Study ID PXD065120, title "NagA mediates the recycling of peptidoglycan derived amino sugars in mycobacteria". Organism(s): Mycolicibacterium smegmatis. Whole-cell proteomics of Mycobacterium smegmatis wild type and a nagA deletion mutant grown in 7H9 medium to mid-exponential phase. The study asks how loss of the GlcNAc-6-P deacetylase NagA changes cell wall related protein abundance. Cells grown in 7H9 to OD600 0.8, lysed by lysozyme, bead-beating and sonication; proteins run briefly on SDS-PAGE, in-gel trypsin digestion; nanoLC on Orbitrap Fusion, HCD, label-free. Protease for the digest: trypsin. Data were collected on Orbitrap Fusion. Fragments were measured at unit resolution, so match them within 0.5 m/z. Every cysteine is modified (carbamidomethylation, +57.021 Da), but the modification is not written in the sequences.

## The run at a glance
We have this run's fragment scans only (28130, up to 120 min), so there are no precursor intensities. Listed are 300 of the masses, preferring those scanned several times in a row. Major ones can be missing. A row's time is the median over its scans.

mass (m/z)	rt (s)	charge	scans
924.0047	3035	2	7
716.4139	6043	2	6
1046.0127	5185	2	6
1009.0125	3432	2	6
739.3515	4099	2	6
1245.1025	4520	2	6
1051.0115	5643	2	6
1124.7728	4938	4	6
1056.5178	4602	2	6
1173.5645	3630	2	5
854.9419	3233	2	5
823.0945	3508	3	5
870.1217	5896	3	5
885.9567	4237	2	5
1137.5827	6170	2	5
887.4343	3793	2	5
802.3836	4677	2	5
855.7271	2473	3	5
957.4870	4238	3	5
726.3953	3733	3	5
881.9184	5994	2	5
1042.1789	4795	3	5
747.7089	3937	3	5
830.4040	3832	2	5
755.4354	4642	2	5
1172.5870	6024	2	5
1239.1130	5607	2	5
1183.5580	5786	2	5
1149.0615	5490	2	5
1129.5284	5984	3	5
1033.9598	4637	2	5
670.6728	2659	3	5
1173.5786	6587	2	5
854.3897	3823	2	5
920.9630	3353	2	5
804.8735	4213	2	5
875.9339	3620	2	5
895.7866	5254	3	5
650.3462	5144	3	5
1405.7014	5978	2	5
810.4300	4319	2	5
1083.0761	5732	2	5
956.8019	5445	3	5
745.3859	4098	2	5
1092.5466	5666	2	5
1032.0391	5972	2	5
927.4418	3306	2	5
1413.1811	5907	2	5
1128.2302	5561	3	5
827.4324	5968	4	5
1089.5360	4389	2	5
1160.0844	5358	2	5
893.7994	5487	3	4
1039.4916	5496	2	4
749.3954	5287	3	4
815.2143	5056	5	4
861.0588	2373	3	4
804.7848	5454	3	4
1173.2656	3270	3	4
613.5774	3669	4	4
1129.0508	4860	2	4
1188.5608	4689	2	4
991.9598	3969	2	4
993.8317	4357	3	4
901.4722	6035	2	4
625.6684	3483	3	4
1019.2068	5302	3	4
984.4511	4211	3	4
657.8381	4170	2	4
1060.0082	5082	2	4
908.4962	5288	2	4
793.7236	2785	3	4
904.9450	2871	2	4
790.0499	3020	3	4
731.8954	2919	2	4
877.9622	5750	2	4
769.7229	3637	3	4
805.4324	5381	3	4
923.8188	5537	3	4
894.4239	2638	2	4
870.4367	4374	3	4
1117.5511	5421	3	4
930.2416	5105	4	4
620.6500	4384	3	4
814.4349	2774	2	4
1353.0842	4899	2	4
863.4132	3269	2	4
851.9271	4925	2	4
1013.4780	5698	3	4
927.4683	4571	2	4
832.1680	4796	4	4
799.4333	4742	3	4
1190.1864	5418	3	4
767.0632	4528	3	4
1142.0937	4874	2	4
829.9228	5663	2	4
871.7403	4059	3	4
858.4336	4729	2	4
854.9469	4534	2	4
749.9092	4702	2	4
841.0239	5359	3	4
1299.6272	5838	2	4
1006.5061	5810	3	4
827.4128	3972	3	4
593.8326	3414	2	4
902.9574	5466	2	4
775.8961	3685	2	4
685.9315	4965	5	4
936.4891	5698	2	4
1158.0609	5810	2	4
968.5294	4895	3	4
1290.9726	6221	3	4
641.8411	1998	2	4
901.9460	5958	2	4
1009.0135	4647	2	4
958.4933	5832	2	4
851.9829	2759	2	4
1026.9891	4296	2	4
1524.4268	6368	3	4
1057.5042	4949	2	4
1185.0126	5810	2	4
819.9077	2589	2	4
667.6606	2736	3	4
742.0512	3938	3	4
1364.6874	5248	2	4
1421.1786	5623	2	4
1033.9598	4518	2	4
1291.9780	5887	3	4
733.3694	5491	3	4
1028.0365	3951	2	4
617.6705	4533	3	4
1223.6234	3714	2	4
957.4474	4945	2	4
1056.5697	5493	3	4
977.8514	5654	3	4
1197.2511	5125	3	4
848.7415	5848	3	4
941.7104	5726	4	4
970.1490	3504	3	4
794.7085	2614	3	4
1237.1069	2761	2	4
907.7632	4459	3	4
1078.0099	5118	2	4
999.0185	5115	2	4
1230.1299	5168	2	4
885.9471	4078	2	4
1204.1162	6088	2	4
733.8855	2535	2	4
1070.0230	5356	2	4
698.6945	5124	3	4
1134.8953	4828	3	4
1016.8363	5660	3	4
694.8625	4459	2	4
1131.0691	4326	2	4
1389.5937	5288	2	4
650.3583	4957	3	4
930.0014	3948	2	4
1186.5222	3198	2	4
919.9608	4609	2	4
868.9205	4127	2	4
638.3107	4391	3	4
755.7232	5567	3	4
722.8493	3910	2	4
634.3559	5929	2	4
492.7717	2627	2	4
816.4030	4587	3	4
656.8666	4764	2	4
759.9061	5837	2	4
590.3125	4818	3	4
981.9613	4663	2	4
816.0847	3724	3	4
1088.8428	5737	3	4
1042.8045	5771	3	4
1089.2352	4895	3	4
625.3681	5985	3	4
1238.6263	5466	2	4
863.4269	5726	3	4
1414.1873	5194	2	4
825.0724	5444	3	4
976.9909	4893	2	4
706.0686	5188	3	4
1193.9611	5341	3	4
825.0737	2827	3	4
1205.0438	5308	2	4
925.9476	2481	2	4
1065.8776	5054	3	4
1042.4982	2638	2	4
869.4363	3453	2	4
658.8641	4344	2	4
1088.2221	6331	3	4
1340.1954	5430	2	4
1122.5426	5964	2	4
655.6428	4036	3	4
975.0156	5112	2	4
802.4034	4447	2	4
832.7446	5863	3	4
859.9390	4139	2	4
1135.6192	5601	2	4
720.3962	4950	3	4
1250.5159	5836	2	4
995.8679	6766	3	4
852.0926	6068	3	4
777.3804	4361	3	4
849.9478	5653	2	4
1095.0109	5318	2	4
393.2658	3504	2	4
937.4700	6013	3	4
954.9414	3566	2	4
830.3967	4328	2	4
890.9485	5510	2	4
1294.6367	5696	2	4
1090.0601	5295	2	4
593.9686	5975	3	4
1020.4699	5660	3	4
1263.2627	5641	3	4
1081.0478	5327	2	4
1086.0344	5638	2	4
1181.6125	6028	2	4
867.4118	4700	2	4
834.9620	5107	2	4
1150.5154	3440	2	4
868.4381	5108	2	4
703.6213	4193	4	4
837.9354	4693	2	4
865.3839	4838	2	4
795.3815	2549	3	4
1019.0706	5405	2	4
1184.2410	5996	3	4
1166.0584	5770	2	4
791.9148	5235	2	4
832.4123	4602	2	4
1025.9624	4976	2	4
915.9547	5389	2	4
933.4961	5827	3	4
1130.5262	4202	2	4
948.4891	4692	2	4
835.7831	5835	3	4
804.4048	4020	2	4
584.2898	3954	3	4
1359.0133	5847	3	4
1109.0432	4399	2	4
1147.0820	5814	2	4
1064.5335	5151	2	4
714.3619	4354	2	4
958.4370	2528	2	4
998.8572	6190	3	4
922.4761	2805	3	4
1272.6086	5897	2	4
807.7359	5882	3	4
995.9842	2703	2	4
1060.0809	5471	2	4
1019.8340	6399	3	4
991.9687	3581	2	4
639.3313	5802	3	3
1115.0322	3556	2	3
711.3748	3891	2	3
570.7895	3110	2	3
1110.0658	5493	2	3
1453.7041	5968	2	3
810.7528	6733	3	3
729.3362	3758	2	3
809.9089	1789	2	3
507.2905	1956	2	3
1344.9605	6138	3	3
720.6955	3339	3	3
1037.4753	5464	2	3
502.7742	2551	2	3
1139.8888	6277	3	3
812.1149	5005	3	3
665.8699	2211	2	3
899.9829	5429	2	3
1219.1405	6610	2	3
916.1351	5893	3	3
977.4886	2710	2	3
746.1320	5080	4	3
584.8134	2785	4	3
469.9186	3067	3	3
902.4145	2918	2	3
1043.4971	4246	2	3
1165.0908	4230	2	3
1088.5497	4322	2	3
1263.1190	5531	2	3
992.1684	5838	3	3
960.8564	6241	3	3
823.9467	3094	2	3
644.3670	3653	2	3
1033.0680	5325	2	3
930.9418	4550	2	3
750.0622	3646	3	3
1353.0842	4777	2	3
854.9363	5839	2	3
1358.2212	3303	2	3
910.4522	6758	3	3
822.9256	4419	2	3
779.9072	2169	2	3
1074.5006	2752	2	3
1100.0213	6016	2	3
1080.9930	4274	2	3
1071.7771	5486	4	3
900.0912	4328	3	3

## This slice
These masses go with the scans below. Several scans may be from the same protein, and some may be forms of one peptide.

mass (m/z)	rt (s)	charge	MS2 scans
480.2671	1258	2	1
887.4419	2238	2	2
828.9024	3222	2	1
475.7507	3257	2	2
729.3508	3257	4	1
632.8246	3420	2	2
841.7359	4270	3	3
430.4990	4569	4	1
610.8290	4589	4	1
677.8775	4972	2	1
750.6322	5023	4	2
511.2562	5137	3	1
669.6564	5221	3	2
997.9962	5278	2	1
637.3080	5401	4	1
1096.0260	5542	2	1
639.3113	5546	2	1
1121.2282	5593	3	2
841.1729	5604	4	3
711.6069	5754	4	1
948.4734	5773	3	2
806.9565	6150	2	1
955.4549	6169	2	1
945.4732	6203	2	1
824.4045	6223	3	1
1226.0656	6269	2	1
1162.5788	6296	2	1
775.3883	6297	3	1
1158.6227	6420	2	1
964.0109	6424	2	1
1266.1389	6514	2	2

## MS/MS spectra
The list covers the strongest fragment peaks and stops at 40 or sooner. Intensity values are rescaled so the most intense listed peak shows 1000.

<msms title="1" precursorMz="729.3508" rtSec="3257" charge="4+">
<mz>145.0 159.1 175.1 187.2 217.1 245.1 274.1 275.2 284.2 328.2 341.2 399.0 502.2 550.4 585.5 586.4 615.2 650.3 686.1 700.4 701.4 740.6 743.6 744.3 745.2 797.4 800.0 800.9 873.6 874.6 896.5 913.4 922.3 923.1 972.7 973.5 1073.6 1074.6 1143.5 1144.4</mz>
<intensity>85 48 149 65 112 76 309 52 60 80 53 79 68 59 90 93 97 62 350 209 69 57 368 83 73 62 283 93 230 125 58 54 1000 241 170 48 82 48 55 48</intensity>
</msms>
Peptide matches:
1. SGEIDADGPETPFIDAEAQRDPTAAGKR (confident)
Source protein: Aminopeptidase N (MSMEI_4573, I7FI17)
Interpreted peaks: {"b2": 145.0, "y1": 175.1, "b3": 274.1, "y10++": 550.4, "y17+++": 615.2, "y12++": 650.3, "y13++": 686.1, "y7": 700.4, "y7 13C": 701.4, "y14++": 743.6, "y8-H2O": 797.4, "y15++": 800.0, "y16++": 873.6, "y17++": 922.3, "y18++ or b19++": 972.7}

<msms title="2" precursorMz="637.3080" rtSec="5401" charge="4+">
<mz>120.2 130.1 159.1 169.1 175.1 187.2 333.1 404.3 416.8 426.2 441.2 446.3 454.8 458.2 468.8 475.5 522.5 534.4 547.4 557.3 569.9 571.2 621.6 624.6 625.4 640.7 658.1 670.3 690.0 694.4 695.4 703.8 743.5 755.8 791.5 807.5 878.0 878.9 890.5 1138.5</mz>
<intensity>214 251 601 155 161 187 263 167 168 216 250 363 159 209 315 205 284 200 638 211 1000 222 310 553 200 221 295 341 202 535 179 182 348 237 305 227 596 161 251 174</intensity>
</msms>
Peptide matches:
1. RAETVLHEMAHMWFGDLVTM(ox)R (leaning)
2. RAETVLHEMAHM(ox)WFGDLVTMR (doubtful)
The fragments leave the site open.
Source protein: Aminopeptidase N (MSMEI_4573, I7FI17)
Interpreted peaks (top candidate): {"imm F": 120.2, "imm W": 159.1, "y1": 175.1, "b7++ or y7++": 404.3, "b11+++": 426.2, "b4-NH3": 441.2, "b4": 458.2, "b8++": 468.8, "y4": 522.5, "b9++": 534.4, "b5": 557.3, "b10++": 569.9, "b6": 670.3, "b12++": 703.8, "b20+++": 791.5, "y7 or b7": 807.5, "b10": 1138.5}

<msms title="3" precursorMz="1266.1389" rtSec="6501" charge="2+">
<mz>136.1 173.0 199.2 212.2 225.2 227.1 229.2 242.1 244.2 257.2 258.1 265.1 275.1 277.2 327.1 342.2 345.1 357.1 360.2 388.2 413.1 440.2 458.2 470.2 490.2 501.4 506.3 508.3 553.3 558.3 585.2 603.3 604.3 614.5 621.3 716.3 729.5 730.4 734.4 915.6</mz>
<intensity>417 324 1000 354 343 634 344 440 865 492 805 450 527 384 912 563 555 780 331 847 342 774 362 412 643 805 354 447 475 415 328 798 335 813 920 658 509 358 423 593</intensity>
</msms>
Peptide matches:
1. LIDGATYLFTNDYEWDLLLQK (confident)
Source protein: Adenosine kinase (MSMEG_4270, A0R059)
Interpreted peaks: {"imm Y": 136.1, "a2": 199.2, "b2": 227.1, "y2-H2O": 257.2, "y2": 275.1, "b3": 342.2, "y3": 388.2, "b5": 470.2, "y4": 501.4, "b6-H2O": 553.3, "y5": 614.5, "b7-H2O": 716.3, "y6": 729.5, "b7": 734.4, "y7": 915.6}

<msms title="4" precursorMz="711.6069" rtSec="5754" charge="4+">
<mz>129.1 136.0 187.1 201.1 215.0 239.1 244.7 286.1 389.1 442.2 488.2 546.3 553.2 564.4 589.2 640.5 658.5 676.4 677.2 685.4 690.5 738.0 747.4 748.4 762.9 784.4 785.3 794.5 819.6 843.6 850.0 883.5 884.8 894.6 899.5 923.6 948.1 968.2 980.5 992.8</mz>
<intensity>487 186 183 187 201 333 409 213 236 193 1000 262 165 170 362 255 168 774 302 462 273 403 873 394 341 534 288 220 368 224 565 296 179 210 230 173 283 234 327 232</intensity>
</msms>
Peptide matches:
1. HTIFGEVVDEESQKVVDAIASTPTDR (confident)
Source protein: Peptidyl-prolyl cis-trans isomerase (MSMEG_0024, A0QNF6)
Interpreted peaks: {"b2": 239.1, "y4++": 244.7, "b8++": 442.2, "y4": 488.2, "b10++": 564.4, "y5": 589.2, "y6": 676.4, "y6 13C": 677.2, "b6": 685.4, "y7": 747.4, "y7 13C": 748.4, "b7": 784.4, "b7 13C": 785.3, "y15++": 794.5, "b15++": 850.0, "b8": 883.5, "b16++": 899.5, "y17++": 923.6, "b17-H2O++": 948.1, "b9-H2O": 980.5, "b18++": 992.8}

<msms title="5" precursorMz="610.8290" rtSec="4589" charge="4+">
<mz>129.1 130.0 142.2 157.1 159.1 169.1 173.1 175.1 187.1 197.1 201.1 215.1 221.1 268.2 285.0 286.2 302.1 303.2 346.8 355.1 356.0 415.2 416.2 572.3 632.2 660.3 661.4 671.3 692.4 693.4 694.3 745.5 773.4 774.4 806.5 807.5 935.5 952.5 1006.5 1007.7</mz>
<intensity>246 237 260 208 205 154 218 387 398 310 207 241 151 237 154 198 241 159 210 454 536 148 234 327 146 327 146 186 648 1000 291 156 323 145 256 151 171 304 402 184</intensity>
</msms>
Peptide matches:
1. ARDFVALVSSGVHAETEVGVLQR (fairly confident)
Source protein: Aminopeptidase N (MSMEI_4573, I7FI17)
Interpreted peaks: {"y1-H2O": 157.1, "y1": 175.1, "y2-NH3": 286.2, "y2": 303.2, "y3": 416.2, "y5": 572.3, "b6": 660.3, "b6 13C": 661.4, "y6": 671.3, "b7": 773.4, "b7 13C": 774.4, "b18++": 935.5}

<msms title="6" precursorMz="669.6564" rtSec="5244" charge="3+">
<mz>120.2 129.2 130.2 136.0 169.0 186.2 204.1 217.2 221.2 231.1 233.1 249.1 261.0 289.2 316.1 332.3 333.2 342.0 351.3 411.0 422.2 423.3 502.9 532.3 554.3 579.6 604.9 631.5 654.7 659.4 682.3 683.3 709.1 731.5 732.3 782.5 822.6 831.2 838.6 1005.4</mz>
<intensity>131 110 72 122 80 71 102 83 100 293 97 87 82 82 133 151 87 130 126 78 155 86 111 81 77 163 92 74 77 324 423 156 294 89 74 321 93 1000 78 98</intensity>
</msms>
Peptide matches:
1. QGFGFYHANFGVPYAFGK (fairly confident)
Source protein: Aminopeptidase N (MSMEI_4573, I7FI17)
Interpreted peaks: {"imm F": 120.2, "y1-H2O": 129.2, "imm Y": 136.0, "b2-NH3": 169.0, "y2": 204.1, "b3-NH3": 316.1, "y3": 351.3, "y4": 422.2, "b9-H2O++": 502.9, "b11-H2O++": 604.9, "y6": 682.3, "y6 13C": 683.3, "y8": 838.6, "b9-NH3": 1005.4}

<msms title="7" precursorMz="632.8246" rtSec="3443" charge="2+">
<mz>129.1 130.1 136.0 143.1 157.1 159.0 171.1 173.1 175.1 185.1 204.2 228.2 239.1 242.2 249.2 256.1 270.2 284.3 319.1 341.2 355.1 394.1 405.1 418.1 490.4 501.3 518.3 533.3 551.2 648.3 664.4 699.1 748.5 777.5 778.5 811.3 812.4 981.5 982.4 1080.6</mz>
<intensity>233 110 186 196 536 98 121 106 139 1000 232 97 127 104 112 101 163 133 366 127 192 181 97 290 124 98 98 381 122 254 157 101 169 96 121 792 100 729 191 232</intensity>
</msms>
Peptide matches:
1. LAVGIYDDVDGK (confident)
Source protein: Aminopeptidase N (MSMEI_4573, I7FI17)
Interpreted peaks: {"y1-H2O": 129.1, "imm Y": 136.0, "a2": 157.1, "b2": 185.1, "y2": 204.2, "a3": 256.1, "b3": 284.3, "y3": 319.1, "b4": 341.2, "y5": 533.3, "y6": 648.3, "y7": 811.3, "y7 13C": 812.4, "y9": 981.5, "y9 13C": 982.4, "y10": 1080.6}

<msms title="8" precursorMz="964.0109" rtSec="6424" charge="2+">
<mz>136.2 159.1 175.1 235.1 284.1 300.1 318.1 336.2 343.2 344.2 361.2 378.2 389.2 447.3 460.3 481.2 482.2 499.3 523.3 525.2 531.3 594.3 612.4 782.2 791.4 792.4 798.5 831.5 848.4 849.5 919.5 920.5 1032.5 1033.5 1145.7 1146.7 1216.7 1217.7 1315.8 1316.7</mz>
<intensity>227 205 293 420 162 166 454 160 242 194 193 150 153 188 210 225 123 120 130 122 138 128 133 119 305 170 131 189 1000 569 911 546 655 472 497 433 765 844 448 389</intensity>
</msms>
Peptide matches:
1. M(ox)STYLVALIAGPYAVWR (confident)
Source protein: Aminopeptidase N (MSMEI_4573, I7FI17)
Interpreted peaks: {"imm Y": 136.2, "imm W": 159.1, "y1": 175.1, "b2": 235.1, "b3-H2O": 318.1, "b3": 336.2, "y2-H2O": 343.2, "y2": 361.2, "y3": 460.3, "b4-H2O": 481.2, "b4": 499.3, "y4": 531.3, "b5-H2O": 594.3, "b5": 612.4, "y6": 791.4, "y6 13C": 792.4, "y7-NH3": 831.5, "y7": 848.4, "y7 13C": 849.5, "y8": 919.5, "y8 13C": 920.5, "y9": 1032.5, "y9 13C": 1033.5, "y10": 1145.7, "y10 13C": 1146.7, "y11": 1216.7, "y12": 1315.8, "y12 13C": 1316.7}

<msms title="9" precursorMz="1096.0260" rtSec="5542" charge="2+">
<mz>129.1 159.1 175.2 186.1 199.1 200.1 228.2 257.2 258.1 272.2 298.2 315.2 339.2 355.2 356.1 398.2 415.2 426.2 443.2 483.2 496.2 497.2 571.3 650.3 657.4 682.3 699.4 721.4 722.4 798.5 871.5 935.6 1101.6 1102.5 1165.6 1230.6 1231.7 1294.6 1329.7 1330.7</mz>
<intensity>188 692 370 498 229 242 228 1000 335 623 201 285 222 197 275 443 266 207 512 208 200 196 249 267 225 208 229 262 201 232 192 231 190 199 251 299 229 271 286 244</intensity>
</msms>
Peptide matches:
1. ANAWQQVVEDDTLANIM(ox)TR (confident)
Source protein: Aminopeptidase N (MSMEI_4573, I7FI17)
Interpreted peaks: {"imm W": 159.1, "y1": 175.2, "b2": 186.1, "b3": 257.2, "a4": 415.2, "b4-NH3": 426.2, "b4": 443.2, "b5": 571.3, "y5": 650.3, "b6-NH3": 682.3, "b6": 699.4, "y6": 721.4, "b7": 798.5, "y8": 935.6, "y10": 1165.6, "y11": 1294.6}

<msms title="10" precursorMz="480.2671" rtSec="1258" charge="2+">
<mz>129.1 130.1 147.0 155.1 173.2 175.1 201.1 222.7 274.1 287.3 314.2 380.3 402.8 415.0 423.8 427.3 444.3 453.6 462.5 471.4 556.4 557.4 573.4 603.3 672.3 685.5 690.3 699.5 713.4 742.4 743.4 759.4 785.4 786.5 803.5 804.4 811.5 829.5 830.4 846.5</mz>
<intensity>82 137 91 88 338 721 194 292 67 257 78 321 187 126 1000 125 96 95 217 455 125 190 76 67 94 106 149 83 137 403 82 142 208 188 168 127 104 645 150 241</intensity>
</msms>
Peptide matches:
1. LSGEEIRR (confident)
Source protein: Adenosine kinase (MSMEG_4270, A0R059)
Interpreted peaks: {"a2": 173.2, "y1": 175.1, "b2": 201.1, "y4++": 287.3, "y2-NH3": 314.2, "y6++": 380.3, "y7++": 423.8, "y3-NH3": 427.3, "y3": 444.3, "precursor-H2O++": 471.4, "y4-NH3": 556.4, "y4": 573.4, "y6-NH3": 742.4, "y6-NH3 13C": 743.4, "y6": 759.4, "b7": 785.4, "y7": 846.5}

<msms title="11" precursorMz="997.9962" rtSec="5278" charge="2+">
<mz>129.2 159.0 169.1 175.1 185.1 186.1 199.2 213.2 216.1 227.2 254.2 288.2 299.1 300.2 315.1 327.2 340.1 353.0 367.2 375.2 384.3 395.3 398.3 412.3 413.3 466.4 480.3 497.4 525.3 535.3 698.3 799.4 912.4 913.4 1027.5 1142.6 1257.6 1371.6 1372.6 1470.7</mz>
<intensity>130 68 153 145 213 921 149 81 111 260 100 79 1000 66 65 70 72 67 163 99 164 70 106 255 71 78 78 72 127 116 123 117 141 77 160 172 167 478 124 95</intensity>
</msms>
Peptide matches:
1. GQLILVNDDDLTYCSLR (confident)
Source protein: Aminopeptidase N (MSMEI_4573, I7FI17)
Interpreted peaks: {"b2-NH3": 169.1, "y1": 175.1, "b2": 186.1, "y2": 288.2, "b3": 299.1, "y3": 375.2, "a4": 384.3, "b4-NH3": 395.3, "b4": 412.3, "b4 13C": 413.3, "a5": 497.4, "b5": 525.3, "y4": 535.3, "y5": 698.3, "y6": 799.4, "y7": 912.4, "y7 13C": 913.4, "y8": 1027.5, "y9": 1142.6, "y10": 1257.6, "y11": 1371.6, "y11 13C": 1372.6, "y12": 1470.7}

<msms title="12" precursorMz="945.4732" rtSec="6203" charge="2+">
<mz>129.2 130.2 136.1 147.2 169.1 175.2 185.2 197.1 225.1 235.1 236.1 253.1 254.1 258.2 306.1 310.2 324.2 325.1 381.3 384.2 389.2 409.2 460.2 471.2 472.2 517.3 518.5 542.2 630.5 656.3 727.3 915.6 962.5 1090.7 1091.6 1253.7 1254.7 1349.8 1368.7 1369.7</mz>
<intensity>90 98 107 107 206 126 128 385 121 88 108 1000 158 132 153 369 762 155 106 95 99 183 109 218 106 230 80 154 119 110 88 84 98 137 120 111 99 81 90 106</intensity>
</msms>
Peptide matches:
1. DHAFANATFGDLLGALEK (confident)
Source protein: Aminopeptidase N (MSMEI_4573, I7FI17)
Interpreted peaks: {"y1-H2O": 129.2, "y1-NH3": 130.2, "y1": 147.2, "a2": 225.1, "b2-H2O": 235.1, "b2": 253.1, "y2-H2O": 258.2, "b3-H2O": 306.1, "b3": 324.2, "y3": 389.2, "y4": 460.2, "b4": 471.2, "y5": 517.3, "y5 13C": 518.5, "b5": 542.2, "y6": 630.5, "b6": 656.3, "b7": 727.3, "y9": 915.6}

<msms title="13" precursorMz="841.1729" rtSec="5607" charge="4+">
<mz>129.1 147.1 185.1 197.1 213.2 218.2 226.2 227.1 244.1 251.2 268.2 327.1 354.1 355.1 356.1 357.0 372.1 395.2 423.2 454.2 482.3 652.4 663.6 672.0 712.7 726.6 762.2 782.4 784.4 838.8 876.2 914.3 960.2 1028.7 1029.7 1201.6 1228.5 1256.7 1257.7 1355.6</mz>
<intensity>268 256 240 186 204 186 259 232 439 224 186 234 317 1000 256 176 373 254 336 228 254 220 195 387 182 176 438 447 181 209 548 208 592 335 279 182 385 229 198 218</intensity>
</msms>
Peptide matches:
1. QDQLPSTHPVAADIPDLHAVEVNFDGITYAK (fairly confident)
Source protein: Aminopeptidase N (MSMEI_4573, I7FI17)
Interpreted peaks: {"y1-H2O": 129.1, "y1": 147.1, "y2": 218.2, "b2": 244.1, "b3-H2O": 354.1, "b3-NH3": 355.1, "b3-NH3 13C": 356.1, "b3": 372.1, "b8++": 454.2, "y4": 482.3, "y6": 652.4, "y14++": 782.4, "y15++": 838.8, "y9": 1028.7, "y9 13C": 1029.7, "y23++": 1228.5, "y11": 1256.7, "y11 13C": 1257.7, "y12 or b25++": 1355.6}

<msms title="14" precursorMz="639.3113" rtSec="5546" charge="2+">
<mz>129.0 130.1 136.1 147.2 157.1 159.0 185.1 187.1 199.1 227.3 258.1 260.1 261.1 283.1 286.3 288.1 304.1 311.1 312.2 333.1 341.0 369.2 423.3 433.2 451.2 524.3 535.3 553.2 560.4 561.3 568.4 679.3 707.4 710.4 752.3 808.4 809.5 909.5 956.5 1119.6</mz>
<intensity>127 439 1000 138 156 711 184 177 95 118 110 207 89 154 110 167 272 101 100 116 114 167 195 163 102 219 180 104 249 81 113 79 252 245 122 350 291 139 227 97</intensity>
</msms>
Peptide matches:
1. (pyro)-QAWTTFANVEK (confident)
Source protein: Aminopeptidase N (MSMEI_4573, I7FI17)
Interpreted peaks: {"y1": 147.2, "imm W": 159.0, "b3": 369.2, "y5": 560.4, "y5 13C": 561.3, "y6": 707.4, "y7": 808.4, "y8": 909.5}

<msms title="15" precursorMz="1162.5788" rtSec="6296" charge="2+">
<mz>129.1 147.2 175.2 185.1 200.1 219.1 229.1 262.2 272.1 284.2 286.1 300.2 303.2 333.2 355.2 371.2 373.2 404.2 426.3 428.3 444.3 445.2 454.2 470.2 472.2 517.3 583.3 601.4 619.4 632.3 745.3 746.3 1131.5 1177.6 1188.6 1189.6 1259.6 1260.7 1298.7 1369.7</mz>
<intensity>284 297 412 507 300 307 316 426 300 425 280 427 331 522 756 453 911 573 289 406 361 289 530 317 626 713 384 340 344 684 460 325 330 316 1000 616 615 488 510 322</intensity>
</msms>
Peptide matches:
1. STTTVEFDALAGGETVLDLAADK (confident)
Source protein: Aminopeptidase N (MSMEI_4573, I7FI17)
Interpreted peaks: {"y1-H2O": 129.1, "y1": 147.2, "y2 or a3": 262.2, "b3-H2O": 272.1, "y3": 333.2, "b4-H2O": 373.2, "y4": 404.2, "b5-H2O": 472.2, "y5": 517.3, "b6": 619.4, "y6": 632.3, "y7": 745.3, "y11": 1131.5, "y12": 1188.6, "y12 13C": 1189.6, "y13": 1259.6, "y13 13C": 1260.7}

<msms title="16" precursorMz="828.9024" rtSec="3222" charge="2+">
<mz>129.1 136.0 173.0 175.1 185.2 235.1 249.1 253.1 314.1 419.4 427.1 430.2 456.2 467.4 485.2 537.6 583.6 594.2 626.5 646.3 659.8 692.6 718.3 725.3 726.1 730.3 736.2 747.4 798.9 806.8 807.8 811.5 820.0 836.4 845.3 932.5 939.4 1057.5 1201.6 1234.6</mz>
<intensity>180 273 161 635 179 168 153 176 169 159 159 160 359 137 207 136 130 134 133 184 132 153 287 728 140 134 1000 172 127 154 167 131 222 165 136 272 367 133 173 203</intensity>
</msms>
Peptide matches:
1. LRADFDVDSSGAFTR (fairly confident)
Source protein: Aminopeptidase N (MSMEI_4573, I7FI17)
Interpreted peaks: {"y1": 175.1, "b2-NH3": 253.1, "b4": 456.2, "b6": 718.3, "y7": 725.3, "precursor-H2O++": 820.0, "b8": 932.5, "y9": 939.4, "y11": 1201.6, "b12": 1234.6}

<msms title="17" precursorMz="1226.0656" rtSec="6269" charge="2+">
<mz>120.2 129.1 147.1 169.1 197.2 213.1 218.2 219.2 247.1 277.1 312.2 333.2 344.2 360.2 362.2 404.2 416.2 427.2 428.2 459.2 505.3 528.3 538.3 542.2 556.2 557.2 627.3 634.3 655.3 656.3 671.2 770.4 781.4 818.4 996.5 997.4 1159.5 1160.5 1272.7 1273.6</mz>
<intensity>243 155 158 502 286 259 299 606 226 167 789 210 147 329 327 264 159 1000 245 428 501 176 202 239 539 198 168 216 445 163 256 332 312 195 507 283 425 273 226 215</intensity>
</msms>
Peptide matches:
1. FVDPVDDEVYLYSQFETADAK (confident)
Source protein: Aminopeptidase N (MSMEI_4573, I7FI17)
Interpreted peaks: {"y1-H2O": 129.1, "y1": 147.1, "y2": 218.2, "a2": 219.2, "b2": 247.1, "y3": 333.2, "b3-H2O": 344.2, "b3": 362.2, "y4": 404.2, "b4": 459.2, "y5": 505.3, "y6": 634.3, "b6-H2O": 655.3, "b6-H2O 13C": 656.3, "b7-H2O": 770.4, "y7": 781.4, "y9": 996.5, "y9 13C": 997.4, "y10": 1159.5, "y10 13C": 1160.5, "y11": 1272.7, "y11 13C": 1273.6}

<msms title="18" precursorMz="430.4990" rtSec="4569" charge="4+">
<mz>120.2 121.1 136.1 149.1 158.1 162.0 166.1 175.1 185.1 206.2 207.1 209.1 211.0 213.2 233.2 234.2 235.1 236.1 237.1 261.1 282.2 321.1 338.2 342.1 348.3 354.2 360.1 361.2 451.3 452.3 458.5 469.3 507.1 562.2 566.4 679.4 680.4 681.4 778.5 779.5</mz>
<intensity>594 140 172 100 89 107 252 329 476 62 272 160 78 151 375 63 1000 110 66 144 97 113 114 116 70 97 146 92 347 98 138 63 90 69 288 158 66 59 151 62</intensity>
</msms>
Peptide matches:
1. FLVLPHPHVLDLYR (confident)
Source protein: Short-chain dehydrogenase/reductase SDR (MSMEI_1718, I7F9D7)
Interpreted peaks: {"imm F": 120.2, "imm Y": 136.1, "y1-NH3": 158.1, "y1": 175.1, "a2": 233.2, "b2": 261.1, "y2-NH3": 321.1, "y2": 338.2, "b6++": 354.2, "y3": 451.3, "y3 13C": 452.3, "y7++": 458.5, "y8++": 507.1, "y4 or y9-H2O++": 566.4, "y5": 679.4, "y6": 778.5, "y6 13C": 779.5}

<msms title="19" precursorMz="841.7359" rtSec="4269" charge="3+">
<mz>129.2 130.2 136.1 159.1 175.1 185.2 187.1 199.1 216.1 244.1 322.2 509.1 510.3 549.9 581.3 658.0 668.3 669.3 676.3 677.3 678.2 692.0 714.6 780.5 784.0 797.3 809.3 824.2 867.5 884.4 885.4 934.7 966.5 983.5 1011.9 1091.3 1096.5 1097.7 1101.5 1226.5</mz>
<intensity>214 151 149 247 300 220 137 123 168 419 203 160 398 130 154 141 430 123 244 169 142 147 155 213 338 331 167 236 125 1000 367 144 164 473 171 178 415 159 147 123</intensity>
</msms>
Peptide matches:
1. GWLTTHGVNCDSVLVSESAYTAR (fairly confident)
Source protein: Adenosine kinase (MSMEG_4270, A0R059)
Interpreted peaks: {"imm Y": 136.1, "imm W": 159.1, "y1": 175.1, "a2": 216.1, "b2": 244.1, "y4": 510.3, "y5": 581.3, "y6": 668.3, "y6 13C": 669.3, "b13++": 714.6, "y7": 797.3, "y8": 884.4, "y8 13C": 885.4, "b9": 966.5, "y9": 983.5, "y10": 1096.5, "y10 13C": 1097.7}

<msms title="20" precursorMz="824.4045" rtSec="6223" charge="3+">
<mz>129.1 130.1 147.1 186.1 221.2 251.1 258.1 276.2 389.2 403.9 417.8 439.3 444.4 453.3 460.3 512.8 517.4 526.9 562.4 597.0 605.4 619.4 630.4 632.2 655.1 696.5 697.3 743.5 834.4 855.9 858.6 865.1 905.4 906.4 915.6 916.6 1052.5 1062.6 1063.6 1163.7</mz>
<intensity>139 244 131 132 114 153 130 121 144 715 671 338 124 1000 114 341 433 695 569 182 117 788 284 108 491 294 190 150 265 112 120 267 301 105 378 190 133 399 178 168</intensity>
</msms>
Compared with scan 12, this peptide measures about 581.26 Da heavier. The peaks in common include scan 12's y1, y3, y4, y5, y6 and y9. Shifted by that mass: scan 12's b2 to 834.4 (b6 here), b3 to 905.4 (b7 here), b4 to 1052.5 (b8 here).
Peptide matches:
1. DYFRDHAFANATFGDLLGALEK (confident)
Source protein: Aminopeptidase N (MSMEI_4573, I7FI17)
Interpreted peaks: {"y1-H2O": 129.1, "y1-NH3": 130.1, "y1": 147.1, "a2": 251.1, "y2-H2O": 258.1, "y2": 276.2, "y3": 389.2, "b6++": 417.8, "b7++": 453.3, "y4": 460.3, "y5": 517.4, "b8++": 526.9, "b9++": 562.4, "b10++": 619.4, "y6": 630.4, "b11++": 655.1, "b12-H2O++": 696.5, "y7": 743.5, "b6": 834.4, "b15-H2O++": 855.9, "y8": 858.6, "b15++": 865.1, "b7": 905.4, "b7 13C": 906.4, "y9": 915.6, "y9 13C": 916.6, "b8": 1052.5, "y10": 1062.6, "y10 13C": 1063.6, "y11": 1163.7}

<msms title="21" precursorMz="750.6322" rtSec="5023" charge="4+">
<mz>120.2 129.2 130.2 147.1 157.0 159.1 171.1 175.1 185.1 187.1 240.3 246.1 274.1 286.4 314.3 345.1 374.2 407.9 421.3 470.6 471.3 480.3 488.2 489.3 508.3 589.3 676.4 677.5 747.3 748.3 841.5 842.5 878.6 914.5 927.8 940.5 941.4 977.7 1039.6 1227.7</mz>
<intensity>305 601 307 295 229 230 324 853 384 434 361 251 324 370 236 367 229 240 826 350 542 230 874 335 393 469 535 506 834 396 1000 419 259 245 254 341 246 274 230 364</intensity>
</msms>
Relative to scan 4, this peptide measures about 156.10 Da heavier. The peaks in common include that scan's y4, y5, y6 and y7. Shifted by that mass, divided by the ion's charge: scan 4's b6 to 841.5 (b7 here), b7 to 940.5 (b8 here), b8 to 1039.6 (b9 here), b15++ to 927.8 (b16++ here), b16++ to 977.7 (b17++ here).
Peptide matches:
1. RHTIFGEVVDEESQKVVDAIASTPTDR (confident)
Source protein: Peptidyl-prolyl cis-trans isomerase (MSMEG_0024, A0QNF6)
Interpreted peaks: {"imm F": 120.2, "a1": 129.2, "y1-H2O": 157.0, "y1": 175.1, "y3-NH3 or y7++": 374.2, "b7++": 421.3, "a4": 480.3, "y4": 488.2, "y4 13C": 489.3, "b4": 508.3, "y5": 589.3, "y6": 676.4, "y7": 747.3, "y7 13C": 748.3, "b7": 841.5, "b7 13C": 842.5, "b15++": 878.6, "y9-NH3 or y17-H2O++": 914.5, "b16++": 927.8, "b8": 940.5, "b8 13C": 941.4, "b17++": 977.7, "b9": 1039.6, "y12-NH3": 1227.7}

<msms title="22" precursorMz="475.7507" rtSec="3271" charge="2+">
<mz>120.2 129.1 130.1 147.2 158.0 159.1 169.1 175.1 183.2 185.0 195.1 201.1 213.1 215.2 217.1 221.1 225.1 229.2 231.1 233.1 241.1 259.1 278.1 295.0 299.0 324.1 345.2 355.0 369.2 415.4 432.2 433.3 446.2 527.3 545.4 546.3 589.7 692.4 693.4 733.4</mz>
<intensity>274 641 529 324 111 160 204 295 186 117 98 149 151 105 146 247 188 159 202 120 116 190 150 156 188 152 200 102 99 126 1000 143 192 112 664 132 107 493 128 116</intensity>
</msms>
Peptide matches:
1. EEFLSGLR (confident)
Source protein: Aminopeptidase N (MSMEI_4573, I7FI17)
Interpreted peaks: {"imm F": 120.2, "y1-NH3": 158.0, "y1": 175.1, "a2": 231.1, "b2-H2O": 241.1, "b2": 259.1, "y3": 345.2, "y4": 432.2, "y4 13C": 433.3, "y5": 545.4, "y5 13C": 546.3, "y6": 692.4, "y6 13C": 693.4}

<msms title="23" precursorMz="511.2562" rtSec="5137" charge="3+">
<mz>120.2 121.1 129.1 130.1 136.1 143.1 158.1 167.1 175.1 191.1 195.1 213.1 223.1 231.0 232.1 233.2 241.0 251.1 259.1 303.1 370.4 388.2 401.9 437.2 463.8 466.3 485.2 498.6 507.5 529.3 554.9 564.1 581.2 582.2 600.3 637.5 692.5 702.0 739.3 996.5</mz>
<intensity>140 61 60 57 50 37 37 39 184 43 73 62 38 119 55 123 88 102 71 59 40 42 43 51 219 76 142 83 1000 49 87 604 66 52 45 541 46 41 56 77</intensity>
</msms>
Peptide matches:
1. EEFLSGLRDYFR (confident)
Source protein: Aminopeptidase N (MSMEI_4573, I7FI17)
Interpreted peaks: {"imm F": 120.2, "imm Y": 136.1, "y1-NH3": 158.1, "y1": 175.1, "a2": 231.0, "b2-H2O": 241.0, "b2": 259.1, "b3-H2O": 388.2, "y7++": 463.8, "y3": 485.2, "y8-H2O++ or y8-NH3++": 498.6, "y8++": 507.5, "y9-H2O++": 554.9, "y9++": 564.1, "y4": 600.3, "y10++": 637.5, "y11++": 702.0, "y5-NH3": 739.3, "y8-NH3": 996.5}

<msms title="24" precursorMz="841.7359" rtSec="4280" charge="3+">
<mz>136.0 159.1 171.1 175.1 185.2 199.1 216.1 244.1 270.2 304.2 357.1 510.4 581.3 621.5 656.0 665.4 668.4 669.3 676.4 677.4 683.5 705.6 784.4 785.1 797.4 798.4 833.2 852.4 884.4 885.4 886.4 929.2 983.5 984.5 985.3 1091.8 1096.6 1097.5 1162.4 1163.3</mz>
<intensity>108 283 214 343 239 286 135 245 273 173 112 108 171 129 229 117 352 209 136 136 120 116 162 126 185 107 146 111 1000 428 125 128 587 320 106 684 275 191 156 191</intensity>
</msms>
Same precursor as scan 19 and at about the same time. Shared peaks include that scan's y1, y4, y5, y6, y7, y8, y9 and y10.
Peptide matches:
1. GWLTTHGVNCDSVLVSESAYTAR (confident)
Source protein: Adenosine kinase (MSMEG_4270, A0R059)
Interpreted peaks: {"imm Y": 136.0, "imm W": 159.1, "y1": 175.1, "a2": 216.1, "b2": 244.1, "b3": 357.1, "y4": 510.4, "y5": 581.3, "b11++": 621.5, "b12-H2O++ or y18+++": 656.0, "y6": 668.4, "b13-H2O++": 705.6, "y7": 797.4, "y7 13C": 798.4, "b8": 852.4, "y8": 884.4, "y8 13C": 885.4, "y9": 983.5, "y9 13C": 984.5, "y10": 1096.6, "y10 13C": 1097.5}

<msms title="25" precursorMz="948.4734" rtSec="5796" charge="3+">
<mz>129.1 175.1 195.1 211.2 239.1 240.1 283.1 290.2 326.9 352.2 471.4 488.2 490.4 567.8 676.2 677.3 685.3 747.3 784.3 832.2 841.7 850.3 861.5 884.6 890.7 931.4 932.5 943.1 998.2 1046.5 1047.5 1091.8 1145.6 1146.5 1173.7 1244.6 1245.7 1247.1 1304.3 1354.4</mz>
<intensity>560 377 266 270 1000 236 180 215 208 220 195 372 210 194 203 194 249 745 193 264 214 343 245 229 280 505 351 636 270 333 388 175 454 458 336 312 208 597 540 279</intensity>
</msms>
The same neutral mass as scan 4, at another charge. Recurring here: scan 4's b2, b6, b7, b15++, y4, y6 and y7.
Peptide matches:
1. HTIFGEVVDEESQKVVDAIASTPTDR (confident)
Source protein: Peptidyl-prolyl cis-trans isomerase (MSMEG_0024, A0QNF6)
Interpreted peaks: {"y1": 175.1, "a2": 211.2, "b2": 239.1, "y2": 290.2, "b3": 352.2, "y4": 488.2, "y6": 676.2, "b6": 685.3, "y7": 747.3, "b7": 784.3, "b15++": 850.3, "b25+++ or b16-H2O++": 890.7, "y9": 931.4, "y9 13C": 932.5, "y10": 1046.5, "y11": 1145.6, "y12": 1244.6, "y12 13C": 1245.7, "y23++": 1247.1}

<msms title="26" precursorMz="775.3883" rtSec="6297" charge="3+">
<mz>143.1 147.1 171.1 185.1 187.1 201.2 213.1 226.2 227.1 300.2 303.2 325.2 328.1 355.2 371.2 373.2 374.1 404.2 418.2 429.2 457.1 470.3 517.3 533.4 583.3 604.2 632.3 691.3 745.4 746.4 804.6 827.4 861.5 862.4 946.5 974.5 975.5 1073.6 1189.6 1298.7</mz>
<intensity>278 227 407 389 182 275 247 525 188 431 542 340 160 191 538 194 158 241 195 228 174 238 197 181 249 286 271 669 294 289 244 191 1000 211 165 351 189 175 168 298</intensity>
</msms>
The same neutral mass as scan 15, in a different charge state and at about the same time. The peaks in common include scan 15's y1, y4, y5, y6 and y7.
Peptide matches:
1. STTTVEFDALAGGETVLDLAADK (tentative)
Source protein: Aminopeptidase N (MSMEI_4573, I7FI17), if the peptide is right
Interpreted peaks: {"y1": 147.1, "b2-H2O": 171.1, "b4-H2O or y7++": 373.2, "y4": 404.2, "y5": 517.3, "b10++": 533.4, "y6": 632.3, "y7": 745.4, "y8-NH3": 827.4}

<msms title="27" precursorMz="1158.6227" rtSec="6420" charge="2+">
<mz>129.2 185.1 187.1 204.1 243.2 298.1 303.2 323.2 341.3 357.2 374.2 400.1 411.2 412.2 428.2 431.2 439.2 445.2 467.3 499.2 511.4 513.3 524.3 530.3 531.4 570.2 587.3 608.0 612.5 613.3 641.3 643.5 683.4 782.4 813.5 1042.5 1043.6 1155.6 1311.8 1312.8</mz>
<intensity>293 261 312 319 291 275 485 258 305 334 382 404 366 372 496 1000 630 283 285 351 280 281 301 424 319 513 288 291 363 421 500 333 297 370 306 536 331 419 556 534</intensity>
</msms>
Peptide matches:
1. GGVAGNMAYAIGVLGGDVALVGAVGK (fairly confident)
Source protein: Adenosine kinase (MSMEG_4270, A0R059)
Interpreted peaks: {"y1-H2O": 129.2, "y2-NH3": 187.1, "y2": 204.1, "y3": 303.2, "y4-NH3": 357.2, "y4": 374.2, "a6": 428.2, "y5": 431.2, "b6-NH3": 439.2, "y6-NH3": 513.3, "y6": 530.3, "b7-NH3": 570.2, "b7": 587.3, "b8-NH3": 641.3, "y7": 643.5, "y9": 813.5, "y12": 1042.5, "y12 13C": 1043.6, "y13": 1155.6, "y15": 1311.8, "y15 13C": 1312.8}

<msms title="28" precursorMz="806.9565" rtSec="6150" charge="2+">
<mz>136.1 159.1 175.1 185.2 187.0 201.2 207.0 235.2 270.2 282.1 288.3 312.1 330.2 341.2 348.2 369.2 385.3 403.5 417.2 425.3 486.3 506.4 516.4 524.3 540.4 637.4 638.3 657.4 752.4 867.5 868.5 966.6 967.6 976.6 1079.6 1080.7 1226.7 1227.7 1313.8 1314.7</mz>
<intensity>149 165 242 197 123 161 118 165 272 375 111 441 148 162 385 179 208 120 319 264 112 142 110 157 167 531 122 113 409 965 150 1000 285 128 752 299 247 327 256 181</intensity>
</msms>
Peptide matches:
1. VSLSFLVDDLVIHR (confident)
Source protein: Adenosine kinase (MSMEG_4270, A0R059)
Interpreted peaks: {"a2": 159.1, "y1": 175.1, "b2": 187.0, "b3-H2O": 282.1, "y2": 312.1, "b4-H2O": 369.2, "y3": 425.3, "y4-H2O or a5": 506.4, "b5-H2O": 516.4, "y4": 524.3, "y9++": 540.4, "y5": 637.4, "y5 13C": 638.3, "y11++": 657.4, "y6": 752.4, "y7": 867.5, "y7 13C": 868.5, "y8": 966.6, "y8 13C": 967.6, "b9": 976.6, "y9": 1079.6, "y9 13C": 1080.7, "y10": 1226.7, "y11": 1313.8, "y11 13C": 1314.7}

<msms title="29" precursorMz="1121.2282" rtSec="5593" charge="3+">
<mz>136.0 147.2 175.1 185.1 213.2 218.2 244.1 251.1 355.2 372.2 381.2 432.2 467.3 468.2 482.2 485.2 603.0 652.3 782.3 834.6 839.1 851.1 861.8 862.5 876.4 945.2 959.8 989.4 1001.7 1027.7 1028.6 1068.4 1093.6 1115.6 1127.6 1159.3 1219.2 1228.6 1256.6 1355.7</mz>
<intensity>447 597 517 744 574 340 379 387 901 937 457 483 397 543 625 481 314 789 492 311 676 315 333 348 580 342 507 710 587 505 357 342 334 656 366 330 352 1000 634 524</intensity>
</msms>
Same neutral mass as scan 13, in a different charge state and at about the same time. Shared peaks include scan 13's b3, y1, y2, y4, y6, y11, y14++ and y15++.
Peptide matches:
1. QDQLPSTHPVAADIPDLHAVEVNFDGITYAK (confident)
Source protein: Aminopeptidase N (MSMEI_4573, I7FI17)
Interpreted peaks: {"imm Y": 136.0, "y1": 147.2, "y2": 218.2, "b2": 244.1, "b3-NH3": 355.2, "b3": 372.2, "y3": 381.2, "b4-H2O": 467.3, "b4-NH3": 468.2, "y4": 482.2, "b4": 485.2, "y6": 652.3, "y14++": 782.3, "y15++": 839.1, "y17++": 945.2, "y18++": 1001.7, "y10": 1127.6, "y23++ or b12-NH3": 1228.6, "y11": 1256.6, "y12": 1355.7}

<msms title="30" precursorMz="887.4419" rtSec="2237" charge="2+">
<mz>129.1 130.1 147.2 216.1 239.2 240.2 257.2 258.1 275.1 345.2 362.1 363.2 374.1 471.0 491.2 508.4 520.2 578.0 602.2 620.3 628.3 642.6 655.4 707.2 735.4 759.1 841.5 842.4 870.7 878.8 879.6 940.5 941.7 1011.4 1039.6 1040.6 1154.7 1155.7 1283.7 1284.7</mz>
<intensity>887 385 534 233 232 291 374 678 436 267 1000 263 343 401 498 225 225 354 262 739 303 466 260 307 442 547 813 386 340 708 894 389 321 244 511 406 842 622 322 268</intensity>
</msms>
Compared with scan 21, this peptide measures about 1225.63 Da lighter. Shared peaks include that scan's b4, b7, b8 and b9.
Peptide matches:
1. RHTIFGEVVDEESQK (confident)
Source protein: Peptidyl-prolyl cis-trans isomerase (MSMEG_0024, A0QNF6)
Interpreted peaks: {"a1": 129.1, "y1": 147.2, "y2-H2O": 257.2, "y2": 275.1, "y3-NH3": 345.2, "y3": 362.1, "y3 13C": 363.2, "b8++": 471.0, "y4": 491.2, "b4": 508.4, "b9++": 520.2, "b10++": 578.0, "y5-H2O": 602.2, "y5": 620.3, "b11++": 642.6, "b5": 655.4, "y6": 735.4, "b7": 841.5, "b7 13C": 842.4, "precursor-H2O++": 878.8, "b8": 940.5, "b9": 1039.6, "b9 13C": 1040.6, "b10": 1154.7, "b10 13C": 1155.7, "b11": 1283.7, "b11 13C": 1284.7}

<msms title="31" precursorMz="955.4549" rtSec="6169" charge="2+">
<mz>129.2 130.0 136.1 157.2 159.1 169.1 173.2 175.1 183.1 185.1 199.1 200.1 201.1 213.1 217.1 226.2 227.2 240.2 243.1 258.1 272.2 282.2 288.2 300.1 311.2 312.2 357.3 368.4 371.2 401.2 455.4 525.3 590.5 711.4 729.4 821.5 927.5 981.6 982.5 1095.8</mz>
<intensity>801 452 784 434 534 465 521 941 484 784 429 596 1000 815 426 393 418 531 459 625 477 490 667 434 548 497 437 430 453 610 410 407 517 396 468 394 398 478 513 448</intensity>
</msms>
Peptide matches:
1. LSEAYGAEAGTEIEQALSA (tentative)
Source protein: Adenosine kinase (MSMEG_4270, A0R059), if the peptide is right
Interpreted peaks: {"imm Y": 136.1, "a2": 173.2, "b2-H2O": 183.1, "b2": 201.1, "b4": 401.2, "b8": 821.5}

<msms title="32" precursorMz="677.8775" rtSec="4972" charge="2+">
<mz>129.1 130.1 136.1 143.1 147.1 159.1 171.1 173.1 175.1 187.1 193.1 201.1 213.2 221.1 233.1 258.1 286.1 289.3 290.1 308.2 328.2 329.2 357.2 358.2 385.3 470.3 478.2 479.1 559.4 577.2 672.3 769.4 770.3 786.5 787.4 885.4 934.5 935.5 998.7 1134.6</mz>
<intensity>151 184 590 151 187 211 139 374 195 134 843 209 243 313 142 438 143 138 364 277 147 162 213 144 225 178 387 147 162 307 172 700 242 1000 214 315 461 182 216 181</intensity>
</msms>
Peptide matches:
1. AADVLVPQWISR (confident)
Source protein: Short-chain dehydrogenase/reductase SDR (MSMEI_1718, I7F9D7)
Interpreted peaks: {"b2": 143.1, "imm W": 159.1, "y1": 175.1, "b3": 258.1, "a4": 329.2, "b4": 357.2, "b5": 470.3, "y5-NH3": 672.3, "y6-NH3": 769.4, "y6-NH3 13C": 770.3, "y6": 786.5, "y6 13C": 787.4, "y7": 885.4, "y8": 998.7}

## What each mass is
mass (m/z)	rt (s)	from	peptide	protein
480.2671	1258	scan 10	LSGEEIRR	Adenosine kinase (A0R059)
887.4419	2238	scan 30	RHTIFGEVVDEESQK	Peptidyl-prolyl cis-trans isomerase (A0QNF6)
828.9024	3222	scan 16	LRADFDVDSSGAFTR	Aminopeptidase N (I7FI17)
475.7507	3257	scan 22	EEFLSGLR	Aminopeptidase N (I7FI17)
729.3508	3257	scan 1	SGEIDADGPETPFIDAEAQRDPTAAGKR	Aminopeptidase N (I7FI17)
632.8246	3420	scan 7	LAVGIYDDVDGK	Aminopeptidase N (I7FI17)
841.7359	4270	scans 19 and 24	GWLTTHGVNCDSVLVSESAYTAR	Adenosine kinase (A0R059)
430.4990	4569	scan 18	FLVLPHPHVLDLYR	Short-chain dehydrogenase/reductase SDR (I7F9D7)
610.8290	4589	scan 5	ARDFVALVSSGVHAETEVGVLQR	Aminopeptidase N (I7FI17)
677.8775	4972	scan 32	AADVLVPQWISR	Short-chain dehydrogenase/reductase SDR (I7F9D7)
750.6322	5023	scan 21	RHTIFGEVVDEESQKVVDAIASTPTDR	Peptidyl-prolyl cis-trans isomerase (A0QNF6)
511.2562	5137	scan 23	EEFLSGLRDYFR	Aminopeptidase N (I7FI17)
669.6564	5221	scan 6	QGFGFYHANFGVPYAFGK	Aminopeptidase N (I7FI17)
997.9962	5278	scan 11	GQLILVNDDDLTYCSLR	Aminopeptidase N (I7FI17)
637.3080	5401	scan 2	RAETVLHEMAHMWFGDLVTM(ox)R (site uncertain)	Aminopeptidase N (I7FI17)
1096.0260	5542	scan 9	ANAWQQVVEDDTLANIM(ox)TR	Aminopeptidase N (I7FI17)
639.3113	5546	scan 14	(pyro)-QAWTTFANVEK	Aminopeptidase N (I7FI17)
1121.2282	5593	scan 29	QDQLPSTHPVAADIPDLHAVEVNFDGITYAK	Aminopeptidase N (I7FI17)
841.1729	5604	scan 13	QDQLPSTHPVAADIPDLHAVEVNFDGITYAK	Aminopeptidase N (I7FI17)
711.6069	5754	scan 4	HTIFGEVVDEESQKVVDAIASTPTDR	Peptidyl-prolyl cis-trans isomerase (A0QNF6)
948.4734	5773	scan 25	HTIFGEVVDEESQKVVDAIASTPTDR	Peptidyl-prolyl cis-trans isomerase (A0QNF6)
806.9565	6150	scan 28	VSLSFLVDDLVIHR	Adenosine kinase (A0R059)
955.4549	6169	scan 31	LSEAYGAEAGTEIEQALSA (uncertain)	Adenosine kinase (A0R059), if the peptide is right
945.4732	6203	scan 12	DHAFANATFGDLLGALEK	Aminopeptidase N (I7FI17)
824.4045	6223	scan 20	DYFRDHAFANATFGDLLGALEK	Aminopeptidase N (I7FI17)
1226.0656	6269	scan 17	FVDPVDDEVYLYSQFETADAK	Aminopeptidase N (I7FI17)
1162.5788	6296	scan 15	STTTVEFDALAGGETVLDLAADK	Aminopeptidase N (I7FI17)
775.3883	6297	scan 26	STTTVEFDALAGGETVLDLAADK (uncertain)	Aminopeptidase N (I7FI17), if the peptide is right
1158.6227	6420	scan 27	GGVAGNMAYAIGVLGGDVALVGAVGK	Adenosine kinase (A0R059)
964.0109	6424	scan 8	M(ox)STYLVALIAGPYAVWR	Aminopeptidase N (I7FI17)
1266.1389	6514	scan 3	LIDGATYLFTNDYEWDLLLQK	Adenosine kinase (A0R059)

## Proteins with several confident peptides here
- Scans 1, 2, 5, 6, 7, 8, 9, 11, 12, 13, 14, 15, 16, 17, 20, 22, 23 and 29: 17 peptides of Aminopeptidase N (MSMEI_4573, I7FI17). These scans cover residues 43-65, 116-136, 189-205, 240-257, 297-317, 345-355, 361-391, 406-435, 457-471, 491-502, 529-545, 585-607, 704-731 and 747-765 of its 860 residues. Scan 26 may belong here too.
- Scans 3, 10, 19, 24, 27 and 28: 5 peptides of Adenosine kinase (MSMEG_4270, A0R059). These scans cover residues 33-72, 79-101 and 177-205 of its 325 residues. Scan 31 may belong here too.
- Scans 4, 21, 25 and 30: 3 peptides of Peptidyl-prolyl cis-trans isomerase (MSMEG_0024, A0QNF6). These scans cover residues 133-159 of its 175 residues.
- Scans 18 and 32: 2 peptides of Short-chain dehydrogenase/reductase SDR (MSMEI_1718, I7F9D7). These scans cover residues 115-126 and 230-243 of its 271 residues.